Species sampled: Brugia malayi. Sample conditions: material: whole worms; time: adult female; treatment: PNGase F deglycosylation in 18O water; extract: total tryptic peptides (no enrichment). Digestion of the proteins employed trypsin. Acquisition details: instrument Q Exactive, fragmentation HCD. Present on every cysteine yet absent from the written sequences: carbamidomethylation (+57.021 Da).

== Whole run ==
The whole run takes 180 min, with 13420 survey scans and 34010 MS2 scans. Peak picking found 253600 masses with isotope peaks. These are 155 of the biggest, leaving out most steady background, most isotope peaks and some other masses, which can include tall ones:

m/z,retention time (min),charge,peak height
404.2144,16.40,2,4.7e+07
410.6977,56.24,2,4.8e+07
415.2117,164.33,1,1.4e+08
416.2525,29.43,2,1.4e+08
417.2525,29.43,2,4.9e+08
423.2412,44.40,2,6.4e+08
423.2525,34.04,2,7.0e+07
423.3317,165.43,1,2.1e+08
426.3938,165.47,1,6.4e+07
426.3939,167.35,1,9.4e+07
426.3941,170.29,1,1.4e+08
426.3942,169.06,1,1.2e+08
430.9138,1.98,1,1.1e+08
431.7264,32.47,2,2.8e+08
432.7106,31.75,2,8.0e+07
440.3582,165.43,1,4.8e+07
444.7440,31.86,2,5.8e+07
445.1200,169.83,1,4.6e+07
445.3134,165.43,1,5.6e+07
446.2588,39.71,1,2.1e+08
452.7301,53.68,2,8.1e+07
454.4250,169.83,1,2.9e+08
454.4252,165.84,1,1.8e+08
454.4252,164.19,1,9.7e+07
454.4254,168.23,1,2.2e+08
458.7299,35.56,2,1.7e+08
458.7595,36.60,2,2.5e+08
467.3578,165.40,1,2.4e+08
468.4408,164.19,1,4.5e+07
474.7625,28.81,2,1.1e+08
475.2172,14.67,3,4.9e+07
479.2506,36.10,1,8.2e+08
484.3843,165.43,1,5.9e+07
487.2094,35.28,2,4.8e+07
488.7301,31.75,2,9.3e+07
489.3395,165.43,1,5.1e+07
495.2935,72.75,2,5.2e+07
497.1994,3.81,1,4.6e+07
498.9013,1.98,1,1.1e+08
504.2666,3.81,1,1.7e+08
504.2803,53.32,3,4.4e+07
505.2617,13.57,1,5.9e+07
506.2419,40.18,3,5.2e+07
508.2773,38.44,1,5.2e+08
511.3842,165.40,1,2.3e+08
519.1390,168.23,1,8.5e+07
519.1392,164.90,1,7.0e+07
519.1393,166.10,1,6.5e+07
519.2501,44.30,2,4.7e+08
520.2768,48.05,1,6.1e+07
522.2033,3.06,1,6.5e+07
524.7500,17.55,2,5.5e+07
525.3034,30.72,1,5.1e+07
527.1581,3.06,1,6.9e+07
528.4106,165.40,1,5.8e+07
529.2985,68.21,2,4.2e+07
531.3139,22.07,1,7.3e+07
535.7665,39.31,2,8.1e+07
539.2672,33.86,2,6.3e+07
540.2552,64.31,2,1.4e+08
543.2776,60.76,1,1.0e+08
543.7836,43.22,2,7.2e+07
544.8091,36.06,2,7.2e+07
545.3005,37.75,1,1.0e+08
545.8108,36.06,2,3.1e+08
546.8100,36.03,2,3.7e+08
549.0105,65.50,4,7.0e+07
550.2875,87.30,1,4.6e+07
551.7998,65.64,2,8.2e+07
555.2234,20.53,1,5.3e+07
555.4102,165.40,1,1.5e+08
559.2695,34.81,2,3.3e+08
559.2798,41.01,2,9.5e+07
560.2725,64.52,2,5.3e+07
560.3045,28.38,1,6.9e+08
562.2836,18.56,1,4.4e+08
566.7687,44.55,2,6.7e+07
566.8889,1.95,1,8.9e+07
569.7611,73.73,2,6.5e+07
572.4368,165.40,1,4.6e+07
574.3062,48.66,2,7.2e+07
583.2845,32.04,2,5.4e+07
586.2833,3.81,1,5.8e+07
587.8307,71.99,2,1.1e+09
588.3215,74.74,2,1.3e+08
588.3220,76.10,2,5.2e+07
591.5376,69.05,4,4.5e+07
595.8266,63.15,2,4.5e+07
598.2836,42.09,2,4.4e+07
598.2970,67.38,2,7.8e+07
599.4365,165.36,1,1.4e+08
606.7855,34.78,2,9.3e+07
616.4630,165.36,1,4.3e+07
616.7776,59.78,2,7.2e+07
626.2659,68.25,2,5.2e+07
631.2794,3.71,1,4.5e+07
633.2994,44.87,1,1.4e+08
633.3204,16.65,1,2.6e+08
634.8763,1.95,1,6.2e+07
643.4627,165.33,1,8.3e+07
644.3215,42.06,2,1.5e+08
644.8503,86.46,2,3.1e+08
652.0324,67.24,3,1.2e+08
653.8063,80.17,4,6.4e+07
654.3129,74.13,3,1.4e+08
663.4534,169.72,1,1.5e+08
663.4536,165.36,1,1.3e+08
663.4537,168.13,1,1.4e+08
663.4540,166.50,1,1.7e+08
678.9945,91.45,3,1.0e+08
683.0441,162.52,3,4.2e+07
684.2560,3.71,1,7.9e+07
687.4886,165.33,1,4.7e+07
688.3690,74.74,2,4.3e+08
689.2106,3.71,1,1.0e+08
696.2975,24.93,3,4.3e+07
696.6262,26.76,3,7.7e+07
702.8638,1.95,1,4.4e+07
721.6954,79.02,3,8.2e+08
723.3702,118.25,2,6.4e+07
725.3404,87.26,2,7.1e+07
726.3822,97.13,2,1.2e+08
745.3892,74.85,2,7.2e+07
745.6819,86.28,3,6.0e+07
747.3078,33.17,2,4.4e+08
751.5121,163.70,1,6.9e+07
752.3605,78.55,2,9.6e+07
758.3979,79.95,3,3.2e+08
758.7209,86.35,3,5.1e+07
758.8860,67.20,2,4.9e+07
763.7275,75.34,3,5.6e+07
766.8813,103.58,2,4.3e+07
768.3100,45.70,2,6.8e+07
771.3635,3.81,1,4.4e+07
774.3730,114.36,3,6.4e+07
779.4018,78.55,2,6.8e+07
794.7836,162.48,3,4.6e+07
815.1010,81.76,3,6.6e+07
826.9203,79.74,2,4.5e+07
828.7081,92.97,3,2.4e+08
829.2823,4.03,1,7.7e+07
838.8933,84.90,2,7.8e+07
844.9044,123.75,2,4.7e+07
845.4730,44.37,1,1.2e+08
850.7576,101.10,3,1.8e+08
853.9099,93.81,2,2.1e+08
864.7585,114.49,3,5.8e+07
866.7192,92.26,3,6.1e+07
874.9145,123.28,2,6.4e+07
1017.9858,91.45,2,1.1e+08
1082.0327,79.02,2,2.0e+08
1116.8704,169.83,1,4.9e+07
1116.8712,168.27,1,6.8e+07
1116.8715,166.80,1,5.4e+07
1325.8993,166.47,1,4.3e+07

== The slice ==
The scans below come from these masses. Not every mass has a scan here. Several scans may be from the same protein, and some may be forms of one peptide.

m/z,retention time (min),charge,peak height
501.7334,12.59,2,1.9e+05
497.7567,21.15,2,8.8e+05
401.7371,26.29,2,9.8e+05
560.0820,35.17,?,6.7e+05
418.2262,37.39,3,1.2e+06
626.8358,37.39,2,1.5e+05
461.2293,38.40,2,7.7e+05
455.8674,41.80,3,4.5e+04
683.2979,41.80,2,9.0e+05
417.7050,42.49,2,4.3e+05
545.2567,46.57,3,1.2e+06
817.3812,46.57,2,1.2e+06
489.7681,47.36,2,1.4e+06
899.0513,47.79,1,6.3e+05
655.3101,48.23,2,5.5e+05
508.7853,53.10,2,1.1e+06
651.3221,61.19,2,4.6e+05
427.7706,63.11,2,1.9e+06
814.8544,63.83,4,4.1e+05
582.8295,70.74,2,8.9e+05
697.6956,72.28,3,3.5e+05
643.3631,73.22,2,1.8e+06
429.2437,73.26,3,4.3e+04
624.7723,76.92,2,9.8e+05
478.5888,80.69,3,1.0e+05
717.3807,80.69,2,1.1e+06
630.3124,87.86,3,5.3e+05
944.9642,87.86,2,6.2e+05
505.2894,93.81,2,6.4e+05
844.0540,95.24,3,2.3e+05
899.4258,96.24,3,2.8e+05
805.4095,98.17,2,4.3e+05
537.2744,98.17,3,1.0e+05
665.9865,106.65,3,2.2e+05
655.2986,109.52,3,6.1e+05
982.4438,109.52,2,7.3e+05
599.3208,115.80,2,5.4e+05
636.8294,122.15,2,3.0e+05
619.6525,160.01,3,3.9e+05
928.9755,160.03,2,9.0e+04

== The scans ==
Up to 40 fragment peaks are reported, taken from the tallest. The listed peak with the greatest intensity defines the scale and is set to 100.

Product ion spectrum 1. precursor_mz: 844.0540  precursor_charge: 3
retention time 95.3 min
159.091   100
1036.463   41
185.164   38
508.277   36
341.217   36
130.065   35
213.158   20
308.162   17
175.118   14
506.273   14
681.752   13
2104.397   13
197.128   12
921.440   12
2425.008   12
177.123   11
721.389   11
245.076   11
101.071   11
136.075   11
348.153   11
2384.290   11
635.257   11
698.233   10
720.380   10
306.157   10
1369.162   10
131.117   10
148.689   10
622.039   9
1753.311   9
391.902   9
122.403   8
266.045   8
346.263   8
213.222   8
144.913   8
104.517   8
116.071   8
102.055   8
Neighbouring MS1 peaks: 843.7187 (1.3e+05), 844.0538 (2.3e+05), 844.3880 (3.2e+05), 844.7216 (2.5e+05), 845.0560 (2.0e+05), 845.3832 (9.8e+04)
Match: VLQLTTYDEDEWDSDNVTVMR as its M+1 isotope
Match probability: 90%
Next best: none
Source protein: Vinculin (Bma-deb-1, A0A0K0JS71)
Fragment annotation: 159.091 Imm-W; 1036.463 y9; 185.164 a2; 341.217 b3; 213.158 b2; 175.118 y1; 506.273 y4; 921.440 y8; 245.076 int(DE); 101.071 Imm-Q; 136.075 Imm-Y; 306.157 y2; 102.055 Imm-E

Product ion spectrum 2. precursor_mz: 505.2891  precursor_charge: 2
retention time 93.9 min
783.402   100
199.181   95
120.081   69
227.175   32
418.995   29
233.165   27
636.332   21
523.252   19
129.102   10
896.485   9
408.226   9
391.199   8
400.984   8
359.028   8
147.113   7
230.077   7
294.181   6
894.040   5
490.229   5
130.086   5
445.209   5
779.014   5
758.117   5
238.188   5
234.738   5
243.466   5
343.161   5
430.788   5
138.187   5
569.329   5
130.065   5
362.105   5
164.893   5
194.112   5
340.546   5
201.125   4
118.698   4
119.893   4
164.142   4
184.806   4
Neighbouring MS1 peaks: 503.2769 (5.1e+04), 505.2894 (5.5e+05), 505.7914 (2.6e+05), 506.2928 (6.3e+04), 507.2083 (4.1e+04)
Match: ILFLDNFK
Match probability: 99%
Next best: none
Source protein: Prolyl endopeptidase (Bm9037, A0A0J9XPQ6)
Fragment annotation: 783.402 y6; 199.181 a2; 120.081 Imm-F; 227.175 b2; 636.332 y5; 523.252 y4; 129.102 y1-H2O; 896.485 y7; 408.226 y3; 391.199 y3-NH3; 147.113 y1; 230.077 int(DN); 294.181 y2; 490.229 int(FLDN); 130.086 y1-NH3; 343.161 int(LDN)

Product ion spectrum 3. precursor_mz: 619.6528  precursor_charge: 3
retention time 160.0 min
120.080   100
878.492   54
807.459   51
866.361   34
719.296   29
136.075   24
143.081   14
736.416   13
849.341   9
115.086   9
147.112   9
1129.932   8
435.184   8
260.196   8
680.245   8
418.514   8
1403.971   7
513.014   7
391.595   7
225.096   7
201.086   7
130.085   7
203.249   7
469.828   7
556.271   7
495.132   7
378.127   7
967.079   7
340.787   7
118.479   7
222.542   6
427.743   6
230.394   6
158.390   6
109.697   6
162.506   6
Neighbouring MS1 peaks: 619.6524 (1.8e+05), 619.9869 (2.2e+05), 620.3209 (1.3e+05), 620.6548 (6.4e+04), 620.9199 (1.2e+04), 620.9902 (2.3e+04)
Match: QNVFDDFIAAAEYLIK
Match probability: 90%
Next best: none
Source protein: Prolyl endopeptidase (Bm9037, A0A0J9XPQ6)
Fragment annotation: 120.080 Imm-F; 878.492 y8; 807.459 y7; 866.361 b7; 719.296 b6; 136.075 Imm-Y; 143.081 int(AA); 736.416 y6; 849.341 b7-NH3; 115.086 int(AA-CO); 147.112 y1; 435.184 int(AAEY); 260.196 y2; 225.096 b2-H2O; 201.086 int(AE); 130.085 y1-NH3; 378.127 int(FDD)

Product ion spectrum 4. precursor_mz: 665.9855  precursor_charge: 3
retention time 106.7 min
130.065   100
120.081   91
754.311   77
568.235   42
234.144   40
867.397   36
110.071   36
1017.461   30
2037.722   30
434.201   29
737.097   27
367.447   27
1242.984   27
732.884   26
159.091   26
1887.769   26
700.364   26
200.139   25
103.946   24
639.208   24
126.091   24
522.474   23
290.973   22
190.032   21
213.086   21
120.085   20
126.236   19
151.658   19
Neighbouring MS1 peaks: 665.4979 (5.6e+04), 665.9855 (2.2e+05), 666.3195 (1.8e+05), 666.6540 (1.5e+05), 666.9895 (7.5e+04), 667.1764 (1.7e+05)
Match: HSDLDWLIDNSGVFYSK
Match probability: 90%
Next best: none
Source protein: Prolyl endopeptidase (Bm9037, A0A0J9XPQ6)
Fragment annotation: 120.081 Imm-F; 754.311 b6; 568.235 b5; 234.144 y2; 867.397 b7; 110.071 Imm-H; 434.201 b7²⁺; 159.091 Imm-W; 700.364 y6

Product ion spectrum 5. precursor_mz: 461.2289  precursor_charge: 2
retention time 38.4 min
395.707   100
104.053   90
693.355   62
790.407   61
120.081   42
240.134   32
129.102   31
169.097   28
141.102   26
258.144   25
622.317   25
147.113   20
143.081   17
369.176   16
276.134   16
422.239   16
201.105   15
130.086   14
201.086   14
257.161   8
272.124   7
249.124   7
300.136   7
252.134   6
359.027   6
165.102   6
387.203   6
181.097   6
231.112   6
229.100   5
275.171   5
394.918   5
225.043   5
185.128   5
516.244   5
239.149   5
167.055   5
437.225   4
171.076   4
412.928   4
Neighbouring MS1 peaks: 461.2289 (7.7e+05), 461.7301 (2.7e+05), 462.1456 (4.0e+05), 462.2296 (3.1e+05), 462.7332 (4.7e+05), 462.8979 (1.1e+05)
Match: MPAAEFQK
Match probability: 99%
Next best: none
Source protein: DNA sliding clamp PCNA (Bm13877, A0A1P6C7S2)
Fragment annotation: 395.707 y7²⁺; 104.053 Imm-M; 693.355 y6; 790.407 y7; 120.081 Imm-F; 240.134 int(PAA); 129.102 y1-H2O; 169.097 int(PA); 141.102 int(PA-CO); 258.144 y2-NH3; 622.317 y5; 147.113 y1; 143.081 int(AA); 369.176 int(PAAE); 276.134 int(FQ); 422.239 y3; 201.105 a2; 130.086 y1-NH3; 201.086 int(AE); 257.161 y2-H2O; 272.124 int(AAE); 300.136 b3; 229.100 b2; 275.171 y2; 516.244 int(PAAEF)

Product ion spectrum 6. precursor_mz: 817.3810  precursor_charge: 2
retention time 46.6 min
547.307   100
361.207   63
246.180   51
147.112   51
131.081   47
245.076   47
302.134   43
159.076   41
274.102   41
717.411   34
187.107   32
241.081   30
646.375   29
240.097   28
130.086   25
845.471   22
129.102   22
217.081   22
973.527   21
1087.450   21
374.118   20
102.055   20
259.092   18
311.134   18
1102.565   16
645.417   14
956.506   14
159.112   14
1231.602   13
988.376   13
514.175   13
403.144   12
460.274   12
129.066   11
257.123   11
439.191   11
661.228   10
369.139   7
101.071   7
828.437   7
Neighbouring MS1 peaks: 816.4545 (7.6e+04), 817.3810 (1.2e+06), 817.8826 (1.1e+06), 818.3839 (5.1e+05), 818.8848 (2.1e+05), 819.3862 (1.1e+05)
Match: SADEEEQQAVSVDVK
Match probability: 99%
Next best: none
Source protein: DNA sliding clamp PCNA (Bm13877, A0A1P6C7S2)
Fragment annotation: 547.307 y5; 361.207 y3; 246.180 y2; 147.112 y1; 131.081 a2; 245.076 int(DE); 302.134 int(SVD); 159.076 b2; 274.102 b3; 717.411 y7; 187.107 int(VS); 241.081 int(EE-H2O); 646.375 y6; 130.086 y1-NH3; 845.471 y8; 129.102 y1-H2O; 217.081 int(DE-CO); 973.527 y9; 1087.450 b10; 374.118 int(DEE); 102.055 Imm-E; 259.092 int(EE); 1102.565 y10; 956.506 y9-NH3; 159.112 int(VS-CO); 1231.602 y11; 988.376 b9; 514.175 b5-H2O; 403.144 b4; 460.274 y4; 257.123 int(QQ); 661.228 b6; 101.071 Imm-Q; 828.437 y8-NH3

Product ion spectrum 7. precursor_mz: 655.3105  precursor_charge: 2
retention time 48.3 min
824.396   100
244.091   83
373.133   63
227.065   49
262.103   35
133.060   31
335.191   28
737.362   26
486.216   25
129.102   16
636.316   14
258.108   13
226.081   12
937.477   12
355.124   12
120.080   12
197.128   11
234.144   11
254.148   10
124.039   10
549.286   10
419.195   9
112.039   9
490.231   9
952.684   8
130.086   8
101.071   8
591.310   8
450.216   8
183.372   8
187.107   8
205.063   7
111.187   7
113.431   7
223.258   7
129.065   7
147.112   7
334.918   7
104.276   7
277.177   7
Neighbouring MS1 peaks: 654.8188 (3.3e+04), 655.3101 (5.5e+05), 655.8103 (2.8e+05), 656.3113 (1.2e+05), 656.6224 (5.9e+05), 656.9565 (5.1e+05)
Match: (ac)-SDQISTSVDTSK
Match probability: 99%
Next best: none
Source protein: Ubiquitin-like domain-containing protein (Bma-elb-1, A0A4E9F7E9)
Fragment annotation: 824.396 y8; 244.091 int(DQ); 373.133 b3; 227.065 b2-H2O; 335.191 y3; 737.362 y7; 486.216 b4; 129.102 y1-H2O; 636.316 y6; 937.477 y9; 355.124 b3-H2O; 234.144 y2; 549.286 y5; 130.086 y1-NH3; 101.071 Imm-Q; 450.216 y4; 187.107 int(SV); 147.112 y1

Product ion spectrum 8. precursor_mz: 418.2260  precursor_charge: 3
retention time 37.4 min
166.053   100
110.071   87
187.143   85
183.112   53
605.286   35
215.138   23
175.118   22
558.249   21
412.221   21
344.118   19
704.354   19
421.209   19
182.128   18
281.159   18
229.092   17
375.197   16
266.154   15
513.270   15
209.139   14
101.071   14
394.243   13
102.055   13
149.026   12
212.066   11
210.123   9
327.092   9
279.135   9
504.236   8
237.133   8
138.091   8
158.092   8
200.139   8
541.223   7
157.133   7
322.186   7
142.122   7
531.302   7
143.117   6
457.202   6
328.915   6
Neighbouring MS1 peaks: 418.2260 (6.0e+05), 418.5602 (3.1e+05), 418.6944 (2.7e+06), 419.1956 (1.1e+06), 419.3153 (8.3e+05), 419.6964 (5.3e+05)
Match: QVAIHVTEAER
Match probability: 99%
Next best: none
Source protein: UV excision repair protein RAD23 (bma-rad-23, A0A0K0JSB7)
Fragment annotation: 110.071 Imm-H; 605.286 y5; 175.118 y1; 412.221 parent-H2O³⁺; 704.354 y6; 421.209 y7²⁺; 281.159 b3-H2O; 375.197 y3; 266.154 b5-H2O²⁺; 513.270 y9²⁺; 209.139 int(HV-CO); 101.071 a1; 394.243 b4-H2O; 102.055 Imm-E; 210.123 b2-H2O; 504.236 y4; 237.133 int(HV); 158.092 y1-NH3; 200.139 a2; 322.186 int(AIH); 531.302 b5-H2O

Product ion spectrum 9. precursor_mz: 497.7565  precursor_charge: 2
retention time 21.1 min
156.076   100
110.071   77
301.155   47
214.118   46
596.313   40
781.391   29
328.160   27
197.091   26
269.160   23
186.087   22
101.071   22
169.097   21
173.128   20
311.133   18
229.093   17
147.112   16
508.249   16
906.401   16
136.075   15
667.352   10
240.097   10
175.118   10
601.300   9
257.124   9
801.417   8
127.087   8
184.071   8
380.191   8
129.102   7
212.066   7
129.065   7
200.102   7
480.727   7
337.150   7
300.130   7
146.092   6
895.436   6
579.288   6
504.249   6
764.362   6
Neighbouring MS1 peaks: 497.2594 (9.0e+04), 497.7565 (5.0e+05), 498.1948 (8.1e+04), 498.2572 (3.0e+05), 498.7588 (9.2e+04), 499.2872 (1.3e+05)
Match: VNNAAQQLH
Match probability: 99%
Next best: none
Source protein: Vinculin (Bma-deb-1, A0A0K0JS71)
Fragment annotation: 156.076 y1; 110.071 Imm-H; 214.118 b2; 596.313 y5; 781.391 y7; 328.160 b3; 197.091 b2-NH3; 269.160 y2; 186.087 int(NA); 101.071 Imm-Q; 311.133 b3-NH3; 229.093 int(NN); 508.249 y4-NH3; 667.352 y6; 257.124 int(QQ); 380.191 y3-NH3; 200.102 int(AQ); 300.130 int(NNA); 895.436 y8; 579.288 y5-NH3; 764.362 y7-NH3

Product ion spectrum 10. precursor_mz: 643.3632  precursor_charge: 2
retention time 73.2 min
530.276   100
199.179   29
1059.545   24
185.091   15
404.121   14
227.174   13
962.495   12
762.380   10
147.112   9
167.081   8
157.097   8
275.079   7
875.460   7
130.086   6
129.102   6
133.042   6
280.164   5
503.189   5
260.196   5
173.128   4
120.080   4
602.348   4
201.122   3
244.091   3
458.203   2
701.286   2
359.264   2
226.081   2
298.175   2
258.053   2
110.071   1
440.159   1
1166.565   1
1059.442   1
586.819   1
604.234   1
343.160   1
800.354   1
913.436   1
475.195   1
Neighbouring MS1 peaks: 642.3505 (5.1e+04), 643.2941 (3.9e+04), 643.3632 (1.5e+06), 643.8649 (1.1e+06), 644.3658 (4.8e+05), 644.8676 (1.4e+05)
Match: ILPSICNEVLK
Match probability: 99%
Next best: none
Source protein: Prohibitin (bma-phb-2, A0A0K0IZY5)
Fragment annotation: 530.276 y9²⁺; 199.179 a2; 1059.545 y9; 185.091 int(PS); 404.121 int(CNE); 227.174 b2; 962.495 y8; 762.380 y6; 147.112 y1; 167.081 int(PS-H2O); 157.097 int(PS-CO); 275.079 int(CN); 875.460 y7; 130.086 y1-NH3; 129.102 y1-H2O; 133.042 Imm-C(cam); 280.164 int(LPS-H2O); 503.189 int(CNEV); 260.196 y2; 173.128 int(SI-CO); 602.348 y5; 201.122 int(SI); 244.091 int(NE); 458.203 int(PSIC); 701.286 int(PSICNE); 359.264 y3; 226.081 int(NE-H2O); 298.175 int(LPS); 586.819 y10²⁺; 343.160 int(NEV); 475.195 int(SICN)

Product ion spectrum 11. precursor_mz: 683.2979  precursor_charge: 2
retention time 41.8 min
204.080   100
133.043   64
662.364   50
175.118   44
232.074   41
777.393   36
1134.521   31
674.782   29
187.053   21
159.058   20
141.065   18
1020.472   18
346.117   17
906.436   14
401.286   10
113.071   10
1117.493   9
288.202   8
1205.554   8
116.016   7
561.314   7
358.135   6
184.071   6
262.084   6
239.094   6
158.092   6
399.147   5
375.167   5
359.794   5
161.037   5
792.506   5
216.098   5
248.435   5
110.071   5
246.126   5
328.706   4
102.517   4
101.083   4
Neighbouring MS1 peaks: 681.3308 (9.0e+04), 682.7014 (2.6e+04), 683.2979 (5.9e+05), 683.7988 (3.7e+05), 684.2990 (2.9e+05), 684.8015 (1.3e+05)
Match: CANNEDTCLIR
Match probability: 99%
Next best: none
Source protein: DNA sliding clamp PCNA (Bm13877, A0A1P6C7S2)
Fragment annotation: 204.080 a2; 133.043 a1; 662.364 y5; 175.118 y1; 232.074 b2; 777.393 y6; 1134.521 y9; 674.782 parent-NH3²⁺; 1020.472 y8; 346.117 b3; 906.436 y7; 401.286 y3; 1117.493 y9-NH3; 288.202 y2; 1205.554 y10; 561.314 y4; 358.135 int(NNE); 262.084 int(TC); 158.092 y1-NH3; 375.167 int(TCL)

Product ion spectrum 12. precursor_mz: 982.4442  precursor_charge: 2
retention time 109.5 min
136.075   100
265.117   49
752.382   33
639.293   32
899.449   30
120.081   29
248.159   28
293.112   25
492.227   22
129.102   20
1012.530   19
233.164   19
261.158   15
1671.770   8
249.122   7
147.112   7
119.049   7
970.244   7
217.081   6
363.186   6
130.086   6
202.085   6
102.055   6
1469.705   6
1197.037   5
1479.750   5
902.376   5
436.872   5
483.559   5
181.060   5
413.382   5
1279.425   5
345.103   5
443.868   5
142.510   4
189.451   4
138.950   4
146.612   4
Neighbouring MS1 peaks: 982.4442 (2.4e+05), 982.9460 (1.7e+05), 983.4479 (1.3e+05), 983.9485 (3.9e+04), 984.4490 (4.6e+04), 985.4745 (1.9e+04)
Match: YEENDDSVLFLFEDTK
Match probability: 99%
Next best: none
Source protein: DNA sliding clamp PCNA (Bm13877, A0A1P6C7S2)
Fragment annotation: 136.075 Imm-Y; 265.117 a2; 752.382 y6; 639.293 y5; 899.449 y7; 120.081 Imm-F; 248.159 y2; 293.112 b2; 492.227 y4; 129.102 y1-H2O; 1012.530 y8; 233.164 int(LF-CO); 261.158 int(LF); 1671.770 y14; 147.112 y1; 217.081 int(DT); 363.186 y3; 130.086 y1-NH3; 102.055 Imm-E; 345.103 int(NDD)

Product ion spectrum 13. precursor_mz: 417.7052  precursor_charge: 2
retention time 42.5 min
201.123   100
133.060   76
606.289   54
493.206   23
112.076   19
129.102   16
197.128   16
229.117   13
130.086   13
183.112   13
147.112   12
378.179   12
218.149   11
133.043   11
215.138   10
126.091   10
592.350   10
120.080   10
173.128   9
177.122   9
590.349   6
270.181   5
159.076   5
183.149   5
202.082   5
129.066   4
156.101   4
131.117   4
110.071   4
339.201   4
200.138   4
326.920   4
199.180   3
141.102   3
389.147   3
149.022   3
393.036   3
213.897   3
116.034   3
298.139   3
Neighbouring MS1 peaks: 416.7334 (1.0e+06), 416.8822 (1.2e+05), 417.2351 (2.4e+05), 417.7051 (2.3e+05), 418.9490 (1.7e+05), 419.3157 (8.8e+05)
Match: DLIDCAK
Match probability: 95%
Next best: none
Source protein: Vinculin (Bma-deb-1, A0A0K0JS71)
Fragment annotation: 201.123 a2; 606.289 y5; 493.206 y4; 129.102 y1-H2O; 229.117 b2; 130.086 y1-NH3; 147.112 y1; 378.179 y3; 218.149 y2; 133.043 Imm-C(cam); 200.138 y2-H2O; 389.147 int(IDC)

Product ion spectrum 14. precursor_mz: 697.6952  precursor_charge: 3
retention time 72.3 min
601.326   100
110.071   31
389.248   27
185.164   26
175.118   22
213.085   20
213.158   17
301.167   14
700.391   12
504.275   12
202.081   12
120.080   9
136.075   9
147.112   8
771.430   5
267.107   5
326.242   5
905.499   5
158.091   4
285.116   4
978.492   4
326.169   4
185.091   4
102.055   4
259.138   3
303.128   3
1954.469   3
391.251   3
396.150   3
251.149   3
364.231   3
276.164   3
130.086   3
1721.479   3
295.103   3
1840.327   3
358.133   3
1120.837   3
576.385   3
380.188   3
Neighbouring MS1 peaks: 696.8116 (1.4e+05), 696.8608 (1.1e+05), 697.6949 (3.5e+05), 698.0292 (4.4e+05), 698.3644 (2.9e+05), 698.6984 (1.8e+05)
Match: LVILHEEAEDGNAVPDLTR
Match probability: 99%
Next best: none
Source protein: Vinculin (Bma-deb-1, A0A0K0JS71)
Fragment annotation: 601.326 y5; 110.071 Imm-H; 389.248 y3; 185.164 a2; 175.118 y1; 213.085 int(PD); 213.158 b2; 301.167 y5²⁺; 700.391 y6; 504.275 y4; 771.430 y7; 267.107 int(HE); 326.242 b3; 905.499 b8; 158.091 y1-NH3; 326.169 int(PDL); 185.091 int(PD-CO); 102.055 Imm-E; 259.138 y2-NH3; 396.150 int(HEE); 251.149 int(LH); 364.231 int(ILH); 276.164 y2; 358.133 int(DGNA); 576.385 b5; 380.188 int(LHE)

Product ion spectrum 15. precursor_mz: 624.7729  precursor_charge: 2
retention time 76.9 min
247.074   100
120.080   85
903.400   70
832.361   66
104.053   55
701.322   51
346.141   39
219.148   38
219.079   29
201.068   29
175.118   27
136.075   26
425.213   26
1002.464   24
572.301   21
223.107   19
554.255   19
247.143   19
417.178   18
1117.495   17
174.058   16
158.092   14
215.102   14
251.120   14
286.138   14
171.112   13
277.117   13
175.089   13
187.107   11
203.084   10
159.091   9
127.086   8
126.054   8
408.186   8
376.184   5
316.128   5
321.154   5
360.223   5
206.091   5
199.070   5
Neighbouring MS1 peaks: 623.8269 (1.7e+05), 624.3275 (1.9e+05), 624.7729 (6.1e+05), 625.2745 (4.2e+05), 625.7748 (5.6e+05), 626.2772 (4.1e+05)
Match: MDVAMFESYR
Match probability: 99%
Next best: none
Source protein: DNA sliding clamp PCNA (Bm13877, A0A1P6C7S2)
Fragment annotation: 247.074 b2; 120.080 Imm-F; 903.400 y7; 832.361 y6; 104.053 Imm-M; 701.322 y5; 346.141 b3; 219.079 a2; 175.118 y1; 136.075 Imm-Y; 425.213 y3; 1002.464 y8; 554.255 y4; 417.178 b4; 1117.495 y9; 158.092 y1-NH3; 215.102 int(DV); 286.138 int(DVA); 171.112 int(VA); 277.117 int(FE); 175.089 int(AM-CO); 187.107 int(DV-CO); 203.084 int(AM); 408.186 y3-NH3; 321.154 y2-NH3

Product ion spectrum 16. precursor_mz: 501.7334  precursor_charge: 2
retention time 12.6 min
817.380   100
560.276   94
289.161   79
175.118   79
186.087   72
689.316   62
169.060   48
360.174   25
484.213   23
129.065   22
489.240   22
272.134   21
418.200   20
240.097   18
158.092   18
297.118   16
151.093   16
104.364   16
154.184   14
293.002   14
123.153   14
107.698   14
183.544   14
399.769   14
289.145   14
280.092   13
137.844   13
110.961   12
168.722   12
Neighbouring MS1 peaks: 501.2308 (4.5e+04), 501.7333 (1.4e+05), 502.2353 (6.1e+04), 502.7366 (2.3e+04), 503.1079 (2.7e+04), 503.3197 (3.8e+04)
Match: GQQEAAENR
Match probability: 99%
Next best: none
Source protein: Vinculin (Bma-deb-1, A0A0K0JS71)
Fragment annotation: 817.380 y7; 560.276 y5; 289.161 y2; 175.118 y1; 186.087 b2; 689.316 y6; 169.060 b2-NH3; 489.240 y4; 272.134 y2-NH3; 418.200 y3; 158.092 a2; 297.118 b3-NH3

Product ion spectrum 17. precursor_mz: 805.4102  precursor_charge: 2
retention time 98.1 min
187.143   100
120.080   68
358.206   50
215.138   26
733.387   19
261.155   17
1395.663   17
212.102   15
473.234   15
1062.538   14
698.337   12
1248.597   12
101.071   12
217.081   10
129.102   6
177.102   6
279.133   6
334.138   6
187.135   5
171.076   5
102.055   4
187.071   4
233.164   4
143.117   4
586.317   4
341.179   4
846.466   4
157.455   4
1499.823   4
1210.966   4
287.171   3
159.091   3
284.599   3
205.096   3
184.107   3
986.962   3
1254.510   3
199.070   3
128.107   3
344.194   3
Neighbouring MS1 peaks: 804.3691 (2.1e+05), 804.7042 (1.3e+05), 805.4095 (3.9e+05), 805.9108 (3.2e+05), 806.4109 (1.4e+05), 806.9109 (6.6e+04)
Match: TLFGESEIFLDPNK
Match probability: 99%
Next best: none
Source protein: Prolyl endopeptidase (Bm9037, A0A0J9XPQ6)
Fragment annotation: 187.143 a2; 120.080 Imm-F; 358.206 y3; 215.138 b2; 733.387 y6; 261.155 y2; 1395.663 y12; 212.102 int(PN); 473.234 y4; 1062.538 y9; 698.337 y12²⁺; 1248.597 y11; 217.081 int(ES); 129.102 y1-H2O; 177.102 int(FG-CO); 334.138 int(FGE); 102.055 Imm-E; 187.071 int(GE); 586.317 y5; 341.179 y3-NH3; 846.466 y7; 205.096 int(FG); 184.107 int(PN-CO); 199.070 int(ES-H2O); 344.194 b3-H2O

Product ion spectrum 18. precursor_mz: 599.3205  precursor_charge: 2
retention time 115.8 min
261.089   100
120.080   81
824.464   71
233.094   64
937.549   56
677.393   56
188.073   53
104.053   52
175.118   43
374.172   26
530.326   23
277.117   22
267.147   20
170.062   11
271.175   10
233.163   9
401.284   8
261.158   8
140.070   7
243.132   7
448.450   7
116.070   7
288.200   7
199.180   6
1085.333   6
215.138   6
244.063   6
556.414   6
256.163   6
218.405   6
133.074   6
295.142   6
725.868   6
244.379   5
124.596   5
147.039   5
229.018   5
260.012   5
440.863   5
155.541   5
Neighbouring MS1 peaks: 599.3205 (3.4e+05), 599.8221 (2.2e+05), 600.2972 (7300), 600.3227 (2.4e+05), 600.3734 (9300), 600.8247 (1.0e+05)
Match: MELFFEILR
Match probability: 99%
Next best: none
Source protein: Ubiquitin-like domain-containing protein (Bma-elb-1, A0A4E9F7E9)
Fragment annotation: 261.089 b2; 120.080 Imm-F; 824.464 y6; 233.094 a2; 937.549 y7; 677.393 y5; 104.053 Imm-M; 175.118 y1; 374.172 b3; 530.326 y4; 277.117 int(FE); 267.147 int(FF-CO); 271.175 y2-NH3; 233.163 int(LF-CO); 401.284 y3; 261.158 int(LF); 243.132 int(EL); 288.200 y2; 215.138 int(EL-CO); 295.142 int(FF)

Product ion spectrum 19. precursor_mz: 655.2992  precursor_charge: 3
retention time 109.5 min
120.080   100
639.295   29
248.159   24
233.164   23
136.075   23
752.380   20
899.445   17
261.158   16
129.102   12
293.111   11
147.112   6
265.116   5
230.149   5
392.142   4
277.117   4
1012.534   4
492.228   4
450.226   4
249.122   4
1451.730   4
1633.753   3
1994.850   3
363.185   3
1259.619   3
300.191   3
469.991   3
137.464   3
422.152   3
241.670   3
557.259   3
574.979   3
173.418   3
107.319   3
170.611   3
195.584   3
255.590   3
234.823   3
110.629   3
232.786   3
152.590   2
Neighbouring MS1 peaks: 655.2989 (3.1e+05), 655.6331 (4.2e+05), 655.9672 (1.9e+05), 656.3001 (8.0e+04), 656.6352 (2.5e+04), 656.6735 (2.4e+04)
Same neutral mass as scan 12, at another charge and at about the same time. Shared peaks include scan 12's y1, y2, y3, y4, y5, y6, y7 and y8.
Match: YEENDDSVLFLFEDTK
Match probability: 99%
Next best: none
Source protein: DNA sliding clamp PCNA (Bm13877, A0A1P6C7S2)
Fragment annotation: 120.080 Imm-F; 639.295 y5; 248.159 y2; 233.164 int(LF-CO); 136.075 Imm-Y; 752.380 y6; 899.445 y7; 261.158 int(LF); 129.102 y1-H2O; 293.111 b2; 147.112 y1; 265.116 a2; 230.149 y2-H2O; 392.142 int(FED); 277.117 int(FE); 1012.534 y8; 492.228 y4; 450.226 y7²⁺; 249.122 int(FE-CO); 363.185 y3; 300.191 int(SVL); 422.152 b3

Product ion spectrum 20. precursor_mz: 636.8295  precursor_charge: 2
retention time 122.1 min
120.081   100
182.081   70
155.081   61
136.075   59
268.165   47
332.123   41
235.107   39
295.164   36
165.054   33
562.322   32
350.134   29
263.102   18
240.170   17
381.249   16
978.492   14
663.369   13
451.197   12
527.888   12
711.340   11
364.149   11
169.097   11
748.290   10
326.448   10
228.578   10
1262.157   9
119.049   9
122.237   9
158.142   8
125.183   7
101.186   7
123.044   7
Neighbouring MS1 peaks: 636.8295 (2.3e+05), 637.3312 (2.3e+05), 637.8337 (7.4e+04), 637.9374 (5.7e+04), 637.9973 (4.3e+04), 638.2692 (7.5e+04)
Match: FDSFLTPGIIY
Match probability: 99%
Next best: none
Source protein: Prolyl endopeptidase (Bm9037, A0A0J9XPQ6)
Fragment annotation: 120.081 Imm-F; 182.081 y1; 155.081 int(PG); 136.075 Imm-Y; 268.165 int(PGI); 332.123 b3-H2O; 235.107 a2; 295.164 y2; 562.322 y5; 350.134 b3; 263.102 b2; 381.249 int(PGII); 978.492 b9; 663.369 y6

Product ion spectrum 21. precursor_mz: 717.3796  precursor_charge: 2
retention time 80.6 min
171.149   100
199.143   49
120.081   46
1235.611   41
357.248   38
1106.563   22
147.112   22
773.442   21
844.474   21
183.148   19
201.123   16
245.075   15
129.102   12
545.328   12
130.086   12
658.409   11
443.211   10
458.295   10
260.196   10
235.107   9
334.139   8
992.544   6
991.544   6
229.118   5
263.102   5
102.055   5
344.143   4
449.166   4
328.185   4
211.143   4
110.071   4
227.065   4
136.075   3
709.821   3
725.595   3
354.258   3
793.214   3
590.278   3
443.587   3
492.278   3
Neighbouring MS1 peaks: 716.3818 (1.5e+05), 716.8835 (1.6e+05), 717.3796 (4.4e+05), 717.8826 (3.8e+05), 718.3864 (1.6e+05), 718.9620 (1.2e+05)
Match: VVEDFADISTPLK
Match probability: 99%
Next best: none
Source protein: Vinculin (Bma-deb-1, A0A0K0JS71)
Fragment annotation: 171.149 a2; 199.143 b2; 120.081 Imm-F; 1235.611 y11; 357.248 y3; 1106.563 y10; 147.112 y1; 773.442 y7; 844.474 y8; 183.148 int(PL-CO); 201.123 int(IS); 245.075 int(ED); 129.102 y1-H2O; 545.328 y5; 130.086 y1-NH3; 658.409 y6; 443.211 b4; 458.295 y4; 260.196 y2; 235.107 int(DF-CO); 334.139 int(DFA); 992.544 y9 isotope; 991.544 y9; 229.118 int(VE); 263.102 int(DF); 102.055 Imm-E; 344.143 int(VED); 449.166 int(DFAD); 328.185 b3; 211.143 int(PL); 227.065 int(ED-H2O); 590.278 b5

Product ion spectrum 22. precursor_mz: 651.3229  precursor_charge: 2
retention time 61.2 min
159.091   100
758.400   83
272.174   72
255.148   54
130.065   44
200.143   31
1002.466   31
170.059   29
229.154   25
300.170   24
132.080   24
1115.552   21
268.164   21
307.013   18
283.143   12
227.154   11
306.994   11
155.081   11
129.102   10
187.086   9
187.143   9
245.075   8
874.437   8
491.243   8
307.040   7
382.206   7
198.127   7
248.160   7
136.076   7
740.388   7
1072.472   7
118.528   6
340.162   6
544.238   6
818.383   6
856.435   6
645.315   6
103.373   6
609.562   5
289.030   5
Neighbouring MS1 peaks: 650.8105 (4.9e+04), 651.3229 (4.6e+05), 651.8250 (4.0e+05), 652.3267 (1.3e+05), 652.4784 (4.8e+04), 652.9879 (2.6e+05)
Match: WLEDPGLNETK
Match probability: 99%
Next best: none
Source protein: Prolyl endopeptidase (Bm9037, A0A0J9XPQ6)
Fragment annotation: 159.091 Imm-W; 758.400 y7; 272.174 a2; 1002.466 y9; 300.170 b2; 1115.552 y10; 268.164 int(PGL); 155.081 int(PG); 129.102 y1-H2O; 245.075 int(ED); 491.243 y4; 382.206 int(PGLN); 248.160 y2; 740.388 y7-H2O; 544.238 b4

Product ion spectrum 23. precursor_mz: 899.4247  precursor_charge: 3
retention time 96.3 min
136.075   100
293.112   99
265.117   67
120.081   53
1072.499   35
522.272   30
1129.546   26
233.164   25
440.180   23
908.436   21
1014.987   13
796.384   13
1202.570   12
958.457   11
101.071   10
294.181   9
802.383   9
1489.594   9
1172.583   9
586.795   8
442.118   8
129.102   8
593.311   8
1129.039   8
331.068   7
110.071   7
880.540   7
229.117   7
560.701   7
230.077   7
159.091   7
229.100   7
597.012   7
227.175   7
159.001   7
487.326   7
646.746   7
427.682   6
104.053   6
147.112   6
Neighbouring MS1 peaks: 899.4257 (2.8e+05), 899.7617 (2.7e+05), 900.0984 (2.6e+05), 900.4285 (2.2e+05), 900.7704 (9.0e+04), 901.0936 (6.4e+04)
Match: YEFIDNNDDTALILTNHNAPMFK
Match probability: 90%
Next best: none
Source protein: Prolyl endopeptidase (Bm9037, A0A0J9XPQ6)
Fragment annotation: 136.075 Imm-Y; 293.112 b2; 265.117 a2; 120.081 Imm-F; 1072.499 y19²⁺; 522.272 y4; 440.180 b3; 1014.987 y18²⁺; 1202.570 y21²⁺; 958.457 y8; 294.181 y2; 1172.583 y10; 586.795 y10²⁺; 129.102 y1-H2O; 593.311 y5; 1129.039 y20²⁺; 110.071 Imm-H; 229.117 int(ID); 230.077 int(DN); 229.100 int(PM); 227.175 int(LI); 104.053 Imm-M; 147.112 y1

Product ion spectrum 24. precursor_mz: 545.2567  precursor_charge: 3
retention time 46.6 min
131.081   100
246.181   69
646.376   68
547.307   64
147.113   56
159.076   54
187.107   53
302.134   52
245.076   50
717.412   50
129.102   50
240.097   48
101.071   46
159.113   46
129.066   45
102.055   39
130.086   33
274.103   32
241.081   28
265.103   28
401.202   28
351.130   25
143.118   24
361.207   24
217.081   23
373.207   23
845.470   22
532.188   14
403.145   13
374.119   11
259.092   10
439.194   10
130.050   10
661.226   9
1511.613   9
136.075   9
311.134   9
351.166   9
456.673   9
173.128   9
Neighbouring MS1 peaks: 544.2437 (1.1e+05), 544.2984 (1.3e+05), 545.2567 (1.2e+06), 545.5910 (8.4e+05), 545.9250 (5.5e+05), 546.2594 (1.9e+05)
Same neutral mass as scan 6, at another charge and at about the same time. Recurring here: scan 6's b6, y1, y2, y3, y5, y6, y7 and y8.
Match: SADEEEQQAVSVDVK
Match probability: 99%
Next best: none
Source protein: DNA sliding clamp PCNA (Bm13877, A0A1P6C7S2)
Fragment annotation: 131.081 a2; 246.181 y2; 646.376 y6; 547.307 y5; 147.113 y1; 159.076 b2; 187.107 int(VS); 302.134 int(SVD); 245.076 int(DE); 717.412 y7; 129.102 y1-H2O; 101.071 Imm-Q; 159.113 int(VS-CO); 102.055 Imm-E; 130.086 y1-NH3; 274.103 b3; 241.081 int(EE-H2O); 401.202 int(VSVD); 361.207 y3; 217.081 int(DE-CO); 845.470 y8; 532.188 b5; 403.145 b4; 374.119 int(DEE); 259.092 int(EE); 661.226 b6

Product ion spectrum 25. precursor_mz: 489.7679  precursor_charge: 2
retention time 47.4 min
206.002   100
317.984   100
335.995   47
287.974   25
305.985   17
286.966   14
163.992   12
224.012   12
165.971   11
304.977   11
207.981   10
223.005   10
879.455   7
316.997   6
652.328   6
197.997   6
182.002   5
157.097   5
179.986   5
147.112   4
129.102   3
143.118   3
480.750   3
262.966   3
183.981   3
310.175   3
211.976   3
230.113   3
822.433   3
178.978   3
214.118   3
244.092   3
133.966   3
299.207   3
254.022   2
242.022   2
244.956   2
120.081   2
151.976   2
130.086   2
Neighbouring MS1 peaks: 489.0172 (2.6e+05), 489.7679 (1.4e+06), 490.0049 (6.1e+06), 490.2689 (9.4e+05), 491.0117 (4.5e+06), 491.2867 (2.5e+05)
Match: VGGIGDAVYK
Match probability: 90%
Next best: none
Source protein: Prohibitin (bma-phb-2, A0A0K0IZY5)
Fragment annotation: 879.455 y9; 652.328 y6; 157.097 b2; 147.112 y1; 129.102 a2; 310.175 y2; 822.433 y8; 214.118 b3; 130.086 y1-NH3

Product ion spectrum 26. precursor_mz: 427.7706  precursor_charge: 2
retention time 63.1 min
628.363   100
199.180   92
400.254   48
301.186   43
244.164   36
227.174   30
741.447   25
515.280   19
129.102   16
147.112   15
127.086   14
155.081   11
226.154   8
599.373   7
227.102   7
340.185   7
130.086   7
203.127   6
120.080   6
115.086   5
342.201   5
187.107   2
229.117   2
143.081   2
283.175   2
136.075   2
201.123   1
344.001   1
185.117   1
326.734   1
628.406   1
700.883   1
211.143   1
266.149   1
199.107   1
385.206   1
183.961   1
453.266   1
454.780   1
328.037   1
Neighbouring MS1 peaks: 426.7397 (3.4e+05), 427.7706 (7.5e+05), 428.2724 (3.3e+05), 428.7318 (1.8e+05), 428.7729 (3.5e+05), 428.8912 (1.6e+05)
Match: LLLDVGPK
Match probability: 99%
Next best: none
Source protein: Prohibitin (bma-phb-2, A0A0K0IZY5)
Fragment annotation: 628.363 y6; 199.180 a2; 400.254 y4; 301.186 y3; 244.164 y2; 227.174 b2; 741.447 y7; 515.280 y5; 129.102 y1-H2O; 147.112 y1; 127.086 int(GP-CO); 155.081 int(GP); 226.154 y2-H2O; 130.086 y1-NH3; 342.201 int(LLD); 229.117 int(LD); 283.175 y3-H2O; 201.123 int(LD-CO); 385.206 int(LDVG)

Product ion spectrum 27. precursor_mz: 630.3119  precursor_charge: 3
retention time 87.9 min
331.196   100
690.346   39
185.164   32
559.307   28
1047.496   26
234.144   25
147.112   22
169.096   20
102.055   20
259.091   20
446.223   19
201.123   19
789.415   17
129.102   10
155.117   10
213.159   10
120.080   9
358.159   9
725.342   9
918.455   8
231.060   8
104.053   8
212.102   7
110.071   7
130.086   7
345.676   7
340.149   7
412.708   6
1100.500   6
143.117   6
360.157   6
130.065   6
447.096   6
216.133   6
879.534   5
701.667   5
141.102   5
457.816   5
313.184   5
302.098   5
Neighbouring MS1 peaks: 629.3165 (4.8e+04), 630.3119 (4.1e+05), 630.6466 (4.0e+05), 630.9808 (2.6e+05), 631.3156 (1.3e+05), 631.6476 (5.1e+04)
Match: VLDDAQTVEEVMIDPSK
Match probability: 99%
Next best: none
Source protein: UV excision repair protein RAD23 (bma-rad-23, A0A0K0JSB7)
Fragment annotation: 331.196 y3; 690.346 y6; 185.164 a2; 559.307 y5; 1047.496 y9; 234.144 y2; 147.112 y1; 102.055 Imm-E; 259.091 int(EE); 446.223 y4; 201.123 int(TV); 789.415 y7; 129.102 y1-H2O; 213.159 b2; 358.159 int(VEE); 725.342 b7-H2O; 918.455 y8; 231.060 int(DD); 104.053 Imm-M; 130.086 y1-NH3; 345.676 y6²⁺; 340.149 int(VEE-H2O); 1100.500 b10; 360.157 int(EVM); 216.133 y2-H2O; 313.184 y3-H2O; 302.098 int(DDA)

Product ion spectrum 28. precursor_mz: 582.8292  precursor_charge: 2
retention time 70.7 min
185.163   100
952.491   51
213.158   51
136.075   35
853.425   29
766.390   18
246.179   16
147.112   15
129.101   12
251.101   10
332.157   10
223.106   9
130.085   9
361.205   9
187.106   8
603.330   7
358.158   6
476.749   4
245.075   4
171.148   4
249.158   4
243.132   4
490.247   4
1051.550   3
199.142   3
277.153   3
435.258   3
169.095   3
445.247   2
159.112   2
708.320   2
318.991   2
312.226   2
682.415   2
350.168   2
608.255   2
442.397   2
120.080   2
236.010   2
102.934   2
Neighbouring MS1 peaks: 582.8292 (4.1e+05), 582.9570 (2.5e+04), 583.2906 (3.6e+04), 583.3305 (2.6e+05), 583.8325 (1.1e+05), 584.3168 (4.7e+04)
Match: LVVSYIEDVK
Match probability: 99%
Next best: none
Source protein: Prolyl endopeptidase (Bm9037, A0A0J9XPQ6)
Fragment annotation: 185.163 a2; 952.491 y8; 213.158 b2; 136.075 Imm-Y; 853.425 y7; 766.390 y6; 246.179 y2; 147.112 y1; 129.101 y1-H2O; 251.101 int(SY); 332.157 int(VSY-H2O); 223.106 int(SY-CO); 130.085 y1-NH3; 361.205 y3; 187.106 int(VS); 603.330 y5; 358.158 int(IED); 476.749 y8²⁺; 245.075 int(ED); 171.148 int(VV-CO); 249.158 int(YI-CO); 243.132 int(IE); 490.247 y4; 1051.550 y9; 199.142 int(VV); 277.153 int(YI); 169.095 int(VS-H2O); 159.112 int(VS-CO); 312.226 b3; 350.168 int(VSY)

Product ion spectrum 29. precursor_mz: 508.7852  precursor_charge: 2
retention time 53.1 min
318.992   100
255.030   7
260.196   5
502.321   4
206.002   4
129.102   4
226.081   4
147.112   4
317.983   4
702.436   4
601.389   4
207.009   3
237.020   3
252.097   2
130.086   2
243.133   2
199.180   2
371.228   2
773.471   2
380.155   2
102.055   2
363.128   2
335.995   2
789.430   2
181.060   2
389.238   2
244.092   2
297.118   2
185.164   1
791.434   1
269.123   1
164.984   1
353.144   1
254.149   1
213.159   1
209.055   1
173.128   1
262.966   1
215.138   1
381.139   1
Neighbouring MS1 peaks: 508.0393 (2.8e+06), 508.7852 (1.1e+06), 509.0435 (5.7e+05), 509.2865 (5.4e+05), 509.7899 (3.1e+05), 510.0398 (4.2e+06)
Match: ENATVLELK
Match probability: 99%
Next best: none
Source protein: Ubiquitin-like domain-containing protein (Bma-elb-1, A0A4E9F7E9)
Fragment annotation: 260.196 y2; 502.321 y4; 129.102 y1-H2O; 226.081 b2-H2O; 147.112 y1; 702.436 y6; 601.389 y5; 130.086 y1-NH3; 371.228 y3-H2O; 773.471 y7; 102.055 a1; 389.238 y3; 244.092 b2; 297.118 b3-H2O

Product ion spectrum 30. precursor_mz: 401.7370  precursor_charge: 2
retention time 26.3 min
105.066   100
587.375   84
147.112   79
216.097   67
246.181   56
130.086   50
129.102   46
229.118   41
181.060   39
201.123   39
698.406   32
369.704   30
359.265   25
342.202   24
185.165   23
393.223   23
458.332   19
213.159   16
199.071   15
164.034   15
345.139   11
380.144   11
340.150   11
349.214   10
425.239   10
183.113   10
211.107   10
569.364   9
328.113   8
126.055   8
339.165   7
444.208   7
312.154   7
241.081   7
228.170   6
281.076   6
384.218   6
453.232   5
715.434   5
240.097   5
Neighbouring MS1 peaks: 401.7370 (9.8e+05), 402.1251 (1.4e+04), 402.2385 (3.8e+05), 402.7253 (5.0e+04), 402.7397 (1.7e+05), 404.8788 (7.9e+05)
Match: SQEVIVK
Match probability: 99%
Next best: none
Source protein: DNA sliding clamp PCNA (Bm13877, A0A1P6C7S2)
Fragment annotation: 587.375 y5; 147.112 y1; 216.097 b2; 246.181 y2; 130.086 y1-NH3; 129.102 y1-H2O; 229.118 int(EV); 201.123 int(EV-CO); 698.406 y6-NH3; 359.265 y3; 342.202 int(EVI); 185.165 int(VI-CO); 393.223 parent-NH3²⁺; 458.332 y4; 213.159 int(VI); 199.071 b2-NH3; 345.139 b3; 349.214 y6-H2O²⁺; 211.107 int(EV-H2O); 569.364 y5-H2O; 328.113 b3-NH3; 444.208 b4; 228.170 y2-H2O; 715.434 y6

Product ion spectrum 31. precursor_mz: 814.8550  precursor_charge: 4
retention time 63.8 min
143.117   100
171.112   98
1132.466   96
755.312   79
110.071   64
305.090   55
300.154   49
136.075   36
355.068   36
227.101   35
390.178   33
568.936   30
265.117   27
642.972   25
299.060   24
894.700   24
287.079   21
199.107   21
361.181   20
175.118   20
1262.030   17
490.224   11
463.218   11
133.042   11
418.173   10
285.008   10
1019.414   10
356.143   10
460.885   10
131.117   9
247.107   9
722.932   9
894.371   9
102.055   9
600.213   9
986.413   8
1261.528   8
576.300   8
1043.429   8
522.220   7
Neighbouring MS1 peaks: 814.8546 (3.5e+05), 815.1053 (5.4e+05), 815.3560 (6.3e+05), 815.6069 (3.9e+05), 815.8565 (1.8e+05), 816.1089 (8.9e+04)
Match: AVEYLCSGIPEEEDLGGHQESAEHEEGER
Match probability: 90%
Next best: none
Source protein: UV excision repair protein RAD23 (bma-rad-23, A0A0K0JSB7)
Fragment annotation: 143.117 a2; 171.112 b2; 1132.466 y20²⁺; 755.312 y20³⁺; 110.071 Imm-H; 305.090 int(CSG); 300.154 b3; 136.075 Imm-Y; 227.101 int(PE); 894.700 y24³⁺ isotope; 287.079 int(CSG-H2O); 199.107 int(PE-CO); 361.181 y3; 175.118 y1; 490.224 y4; 463.218 b4; 133.042 Imm-C(cam); 418.173 int(LCSG); 1019.414 y18²⁺; 356.143 int(PEE); 894.371 y24³⁺; 102.055 Imm-E; 600.213 int(PEEED); 986.413 y26³⁺; 576.300 b5; 1043.429 y9; 522.220 y9²⁺

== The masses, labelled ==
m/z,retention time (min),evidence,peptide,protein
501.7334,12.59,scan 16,GQQEAAENR,Bma-deb-1
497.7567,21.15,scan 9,VNNAAQQLH,Bma-deb-1
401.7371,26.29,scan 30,SQEVIVK,DNA sliding clamp PCNA (A0A1P6C7S2)
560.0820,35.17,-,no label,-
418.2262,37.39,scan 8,QVAIHVTEAER,bma-rad-23
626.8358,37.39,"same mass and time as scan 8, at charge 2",QVAIHVTEAER,bma-rad-23
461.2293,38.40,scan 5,MPAAEFQK,DNA sliding clamp PCNA (A0A1P6C7S2)
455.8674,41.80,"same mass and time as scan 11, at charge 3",CANNEDTCLIR,DNA sliding clamp PCNA (A0A1P6C7S2)
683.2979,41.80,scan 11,CANNEDTCLIR,DNA sliding clamp PCNA (A0A1P6C7S2)
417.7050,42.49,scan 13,DLIDCAK,Bma-deb-1
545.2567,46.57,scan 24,SADEEEQQAVSVDVK,DNA sliding clamp PCNA (A0A1P6C7S2)
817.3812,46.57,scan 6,SADEEEQQAVSVDVK,DNA sliding clamp PCNA (A0A1P6C7S2)
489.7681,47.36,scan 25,VGGIGDAVYK,bma-phb-2
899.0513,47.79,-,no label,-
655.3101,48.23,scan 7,(ac)-SDQISTSVDTSK,Bma-elb-1
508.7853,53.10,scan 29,ENATVLELK,Bma-elb-1
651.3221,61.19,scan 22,WLEDPGLNETK,Prolyl endopeptidase (A0A0J9XPQ6)
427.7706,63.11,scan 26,LLLDVGPK,bma-phb-2
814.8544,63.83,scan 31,AVEYLCSGIPEEEDLGGHQESAEHEEGER,bma-rad-23
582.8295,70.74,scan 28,LVVSYIEDVK,Prolyl endopeptidase (A0A0J9XPQ6)
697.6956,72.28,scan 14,LVILHEEAEDGNAVPDLTR,Bma-deb-1
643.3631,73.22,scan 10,ILPSICNEVLK,bma-phb-2
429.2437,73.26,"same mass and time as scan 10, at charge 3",ILPSICNEVLK,bma-phb-2
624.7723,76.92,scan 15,MDVAMFESYR,DNA sliding clamp PCNA (A0A1P6C7S2)
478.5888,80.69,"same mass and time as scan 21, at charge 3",VVEDFADISTPLK,Bma-deb-1
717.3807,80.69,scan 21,VVEDFADISTPLK,Bma-deb-1
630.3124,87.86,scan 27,VLDDAQTVEEVMIDPSK,bma-rad-23
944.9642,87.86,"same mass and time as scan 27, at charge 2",VLDDAQTVEEVMIDPSK,bma-rad-23
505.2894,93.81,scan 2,ILFLDNFK,Prolyl endopeptidase (A0A0J9XPQ6)
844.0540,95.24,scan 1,VLQLTTYDEDEWDSDNVTVMR as its M+1 isotope,Bma-deb-1
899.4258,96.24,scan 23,YEFIDNNDDTALILTNHNAPMFK,Prolyl endopeptidase (A0A0J9XPQ6)
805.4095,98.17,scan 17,TLFGESEIFLDPNK,Prolyl endopeptidase (A0A0J9XPQ6)
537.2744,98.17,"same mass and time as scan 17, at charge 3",TLFGESEIFLDPNK,Prolyl endopeptidase (A0A0J9XPQ6)
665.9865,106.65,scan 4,HSDLDWLIDNSGVFYSK,Prolyl endopeptidase (A0A0J9XPQ6)
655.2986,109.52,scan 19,YEENDDSVLFLFEDTK,DNA sliding clamp PCNA (A0A1P6C7S2)
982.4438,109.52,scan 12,YEENDDSVLFLFEDTK,DNA sliding clamp PCNA (A0A1P6C7S2)
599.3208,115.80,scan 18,MELFFEILR,Bma-elb-1
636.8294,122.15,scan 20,FDSFLTPGIIY,Prolyl endopeptidase (A0A0J9XPQ6)
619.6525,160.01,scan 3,QNVFDDFIAAAEYLIK,Prolyl endopeptidase (A0A0J9XPQ6)
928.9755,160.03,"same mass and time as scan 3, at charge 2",QNVFDDFIAAAEYLIK,Prolyl endopeptidase (A0A0J9XPQ6)

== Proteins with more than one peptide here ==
- Scans 1, 9, 13, 14, 16 and 21: 6 peptides of Vinculin (Bma-deb-1, A0A0K0JS71). These scans cover residues 23-41, 221-229, 246-266, 489-501, 677-685 and 862-868 of its 992 residues.
- Scans 2, 3, 4, 17, 20, 22, 23 and 28: 8 peptides of Prolyl endopeptidase (Bm9037, A0A0J9XPQ6). These scans cover residues 100-110, 175-188, 242-258, 359-381, 420-429, 469-479, 564-571 and 599-614 of its 786 residues.
- Scans 5, 6, 11, 12, 15, 19, 24 and 30: 6 peptides of DNA sliding clamp PCNA (Bm13877, A0A1P6C7S2). These scans cover residues 52-61, 81-107, 111-117, 139-146 and 187-201 of its 264 residues.
- Scans 7, 18 and 29: 3 peptides of Ubiquitin-like domain-containing protein (Bma-elb-1, A0A4E9F7E9). These scans cover residues 2-22 and 33-41 of its 129 residues.
- Scans 8, 27 and 31: 3 peptides of UV excision repair protein RAD23 (bma-rad-23, A0A0K0JSB7). These scans cover residues 52-68, 157-185 and 264-274 of its 332 residues.
- Scans 10, 25 and 26: 3 peptides of Prohibitin (bma-phb-2, A0A0K0IZY5). These scans cover residues 7-14, 48-57 and 124-134 of its 291 residues.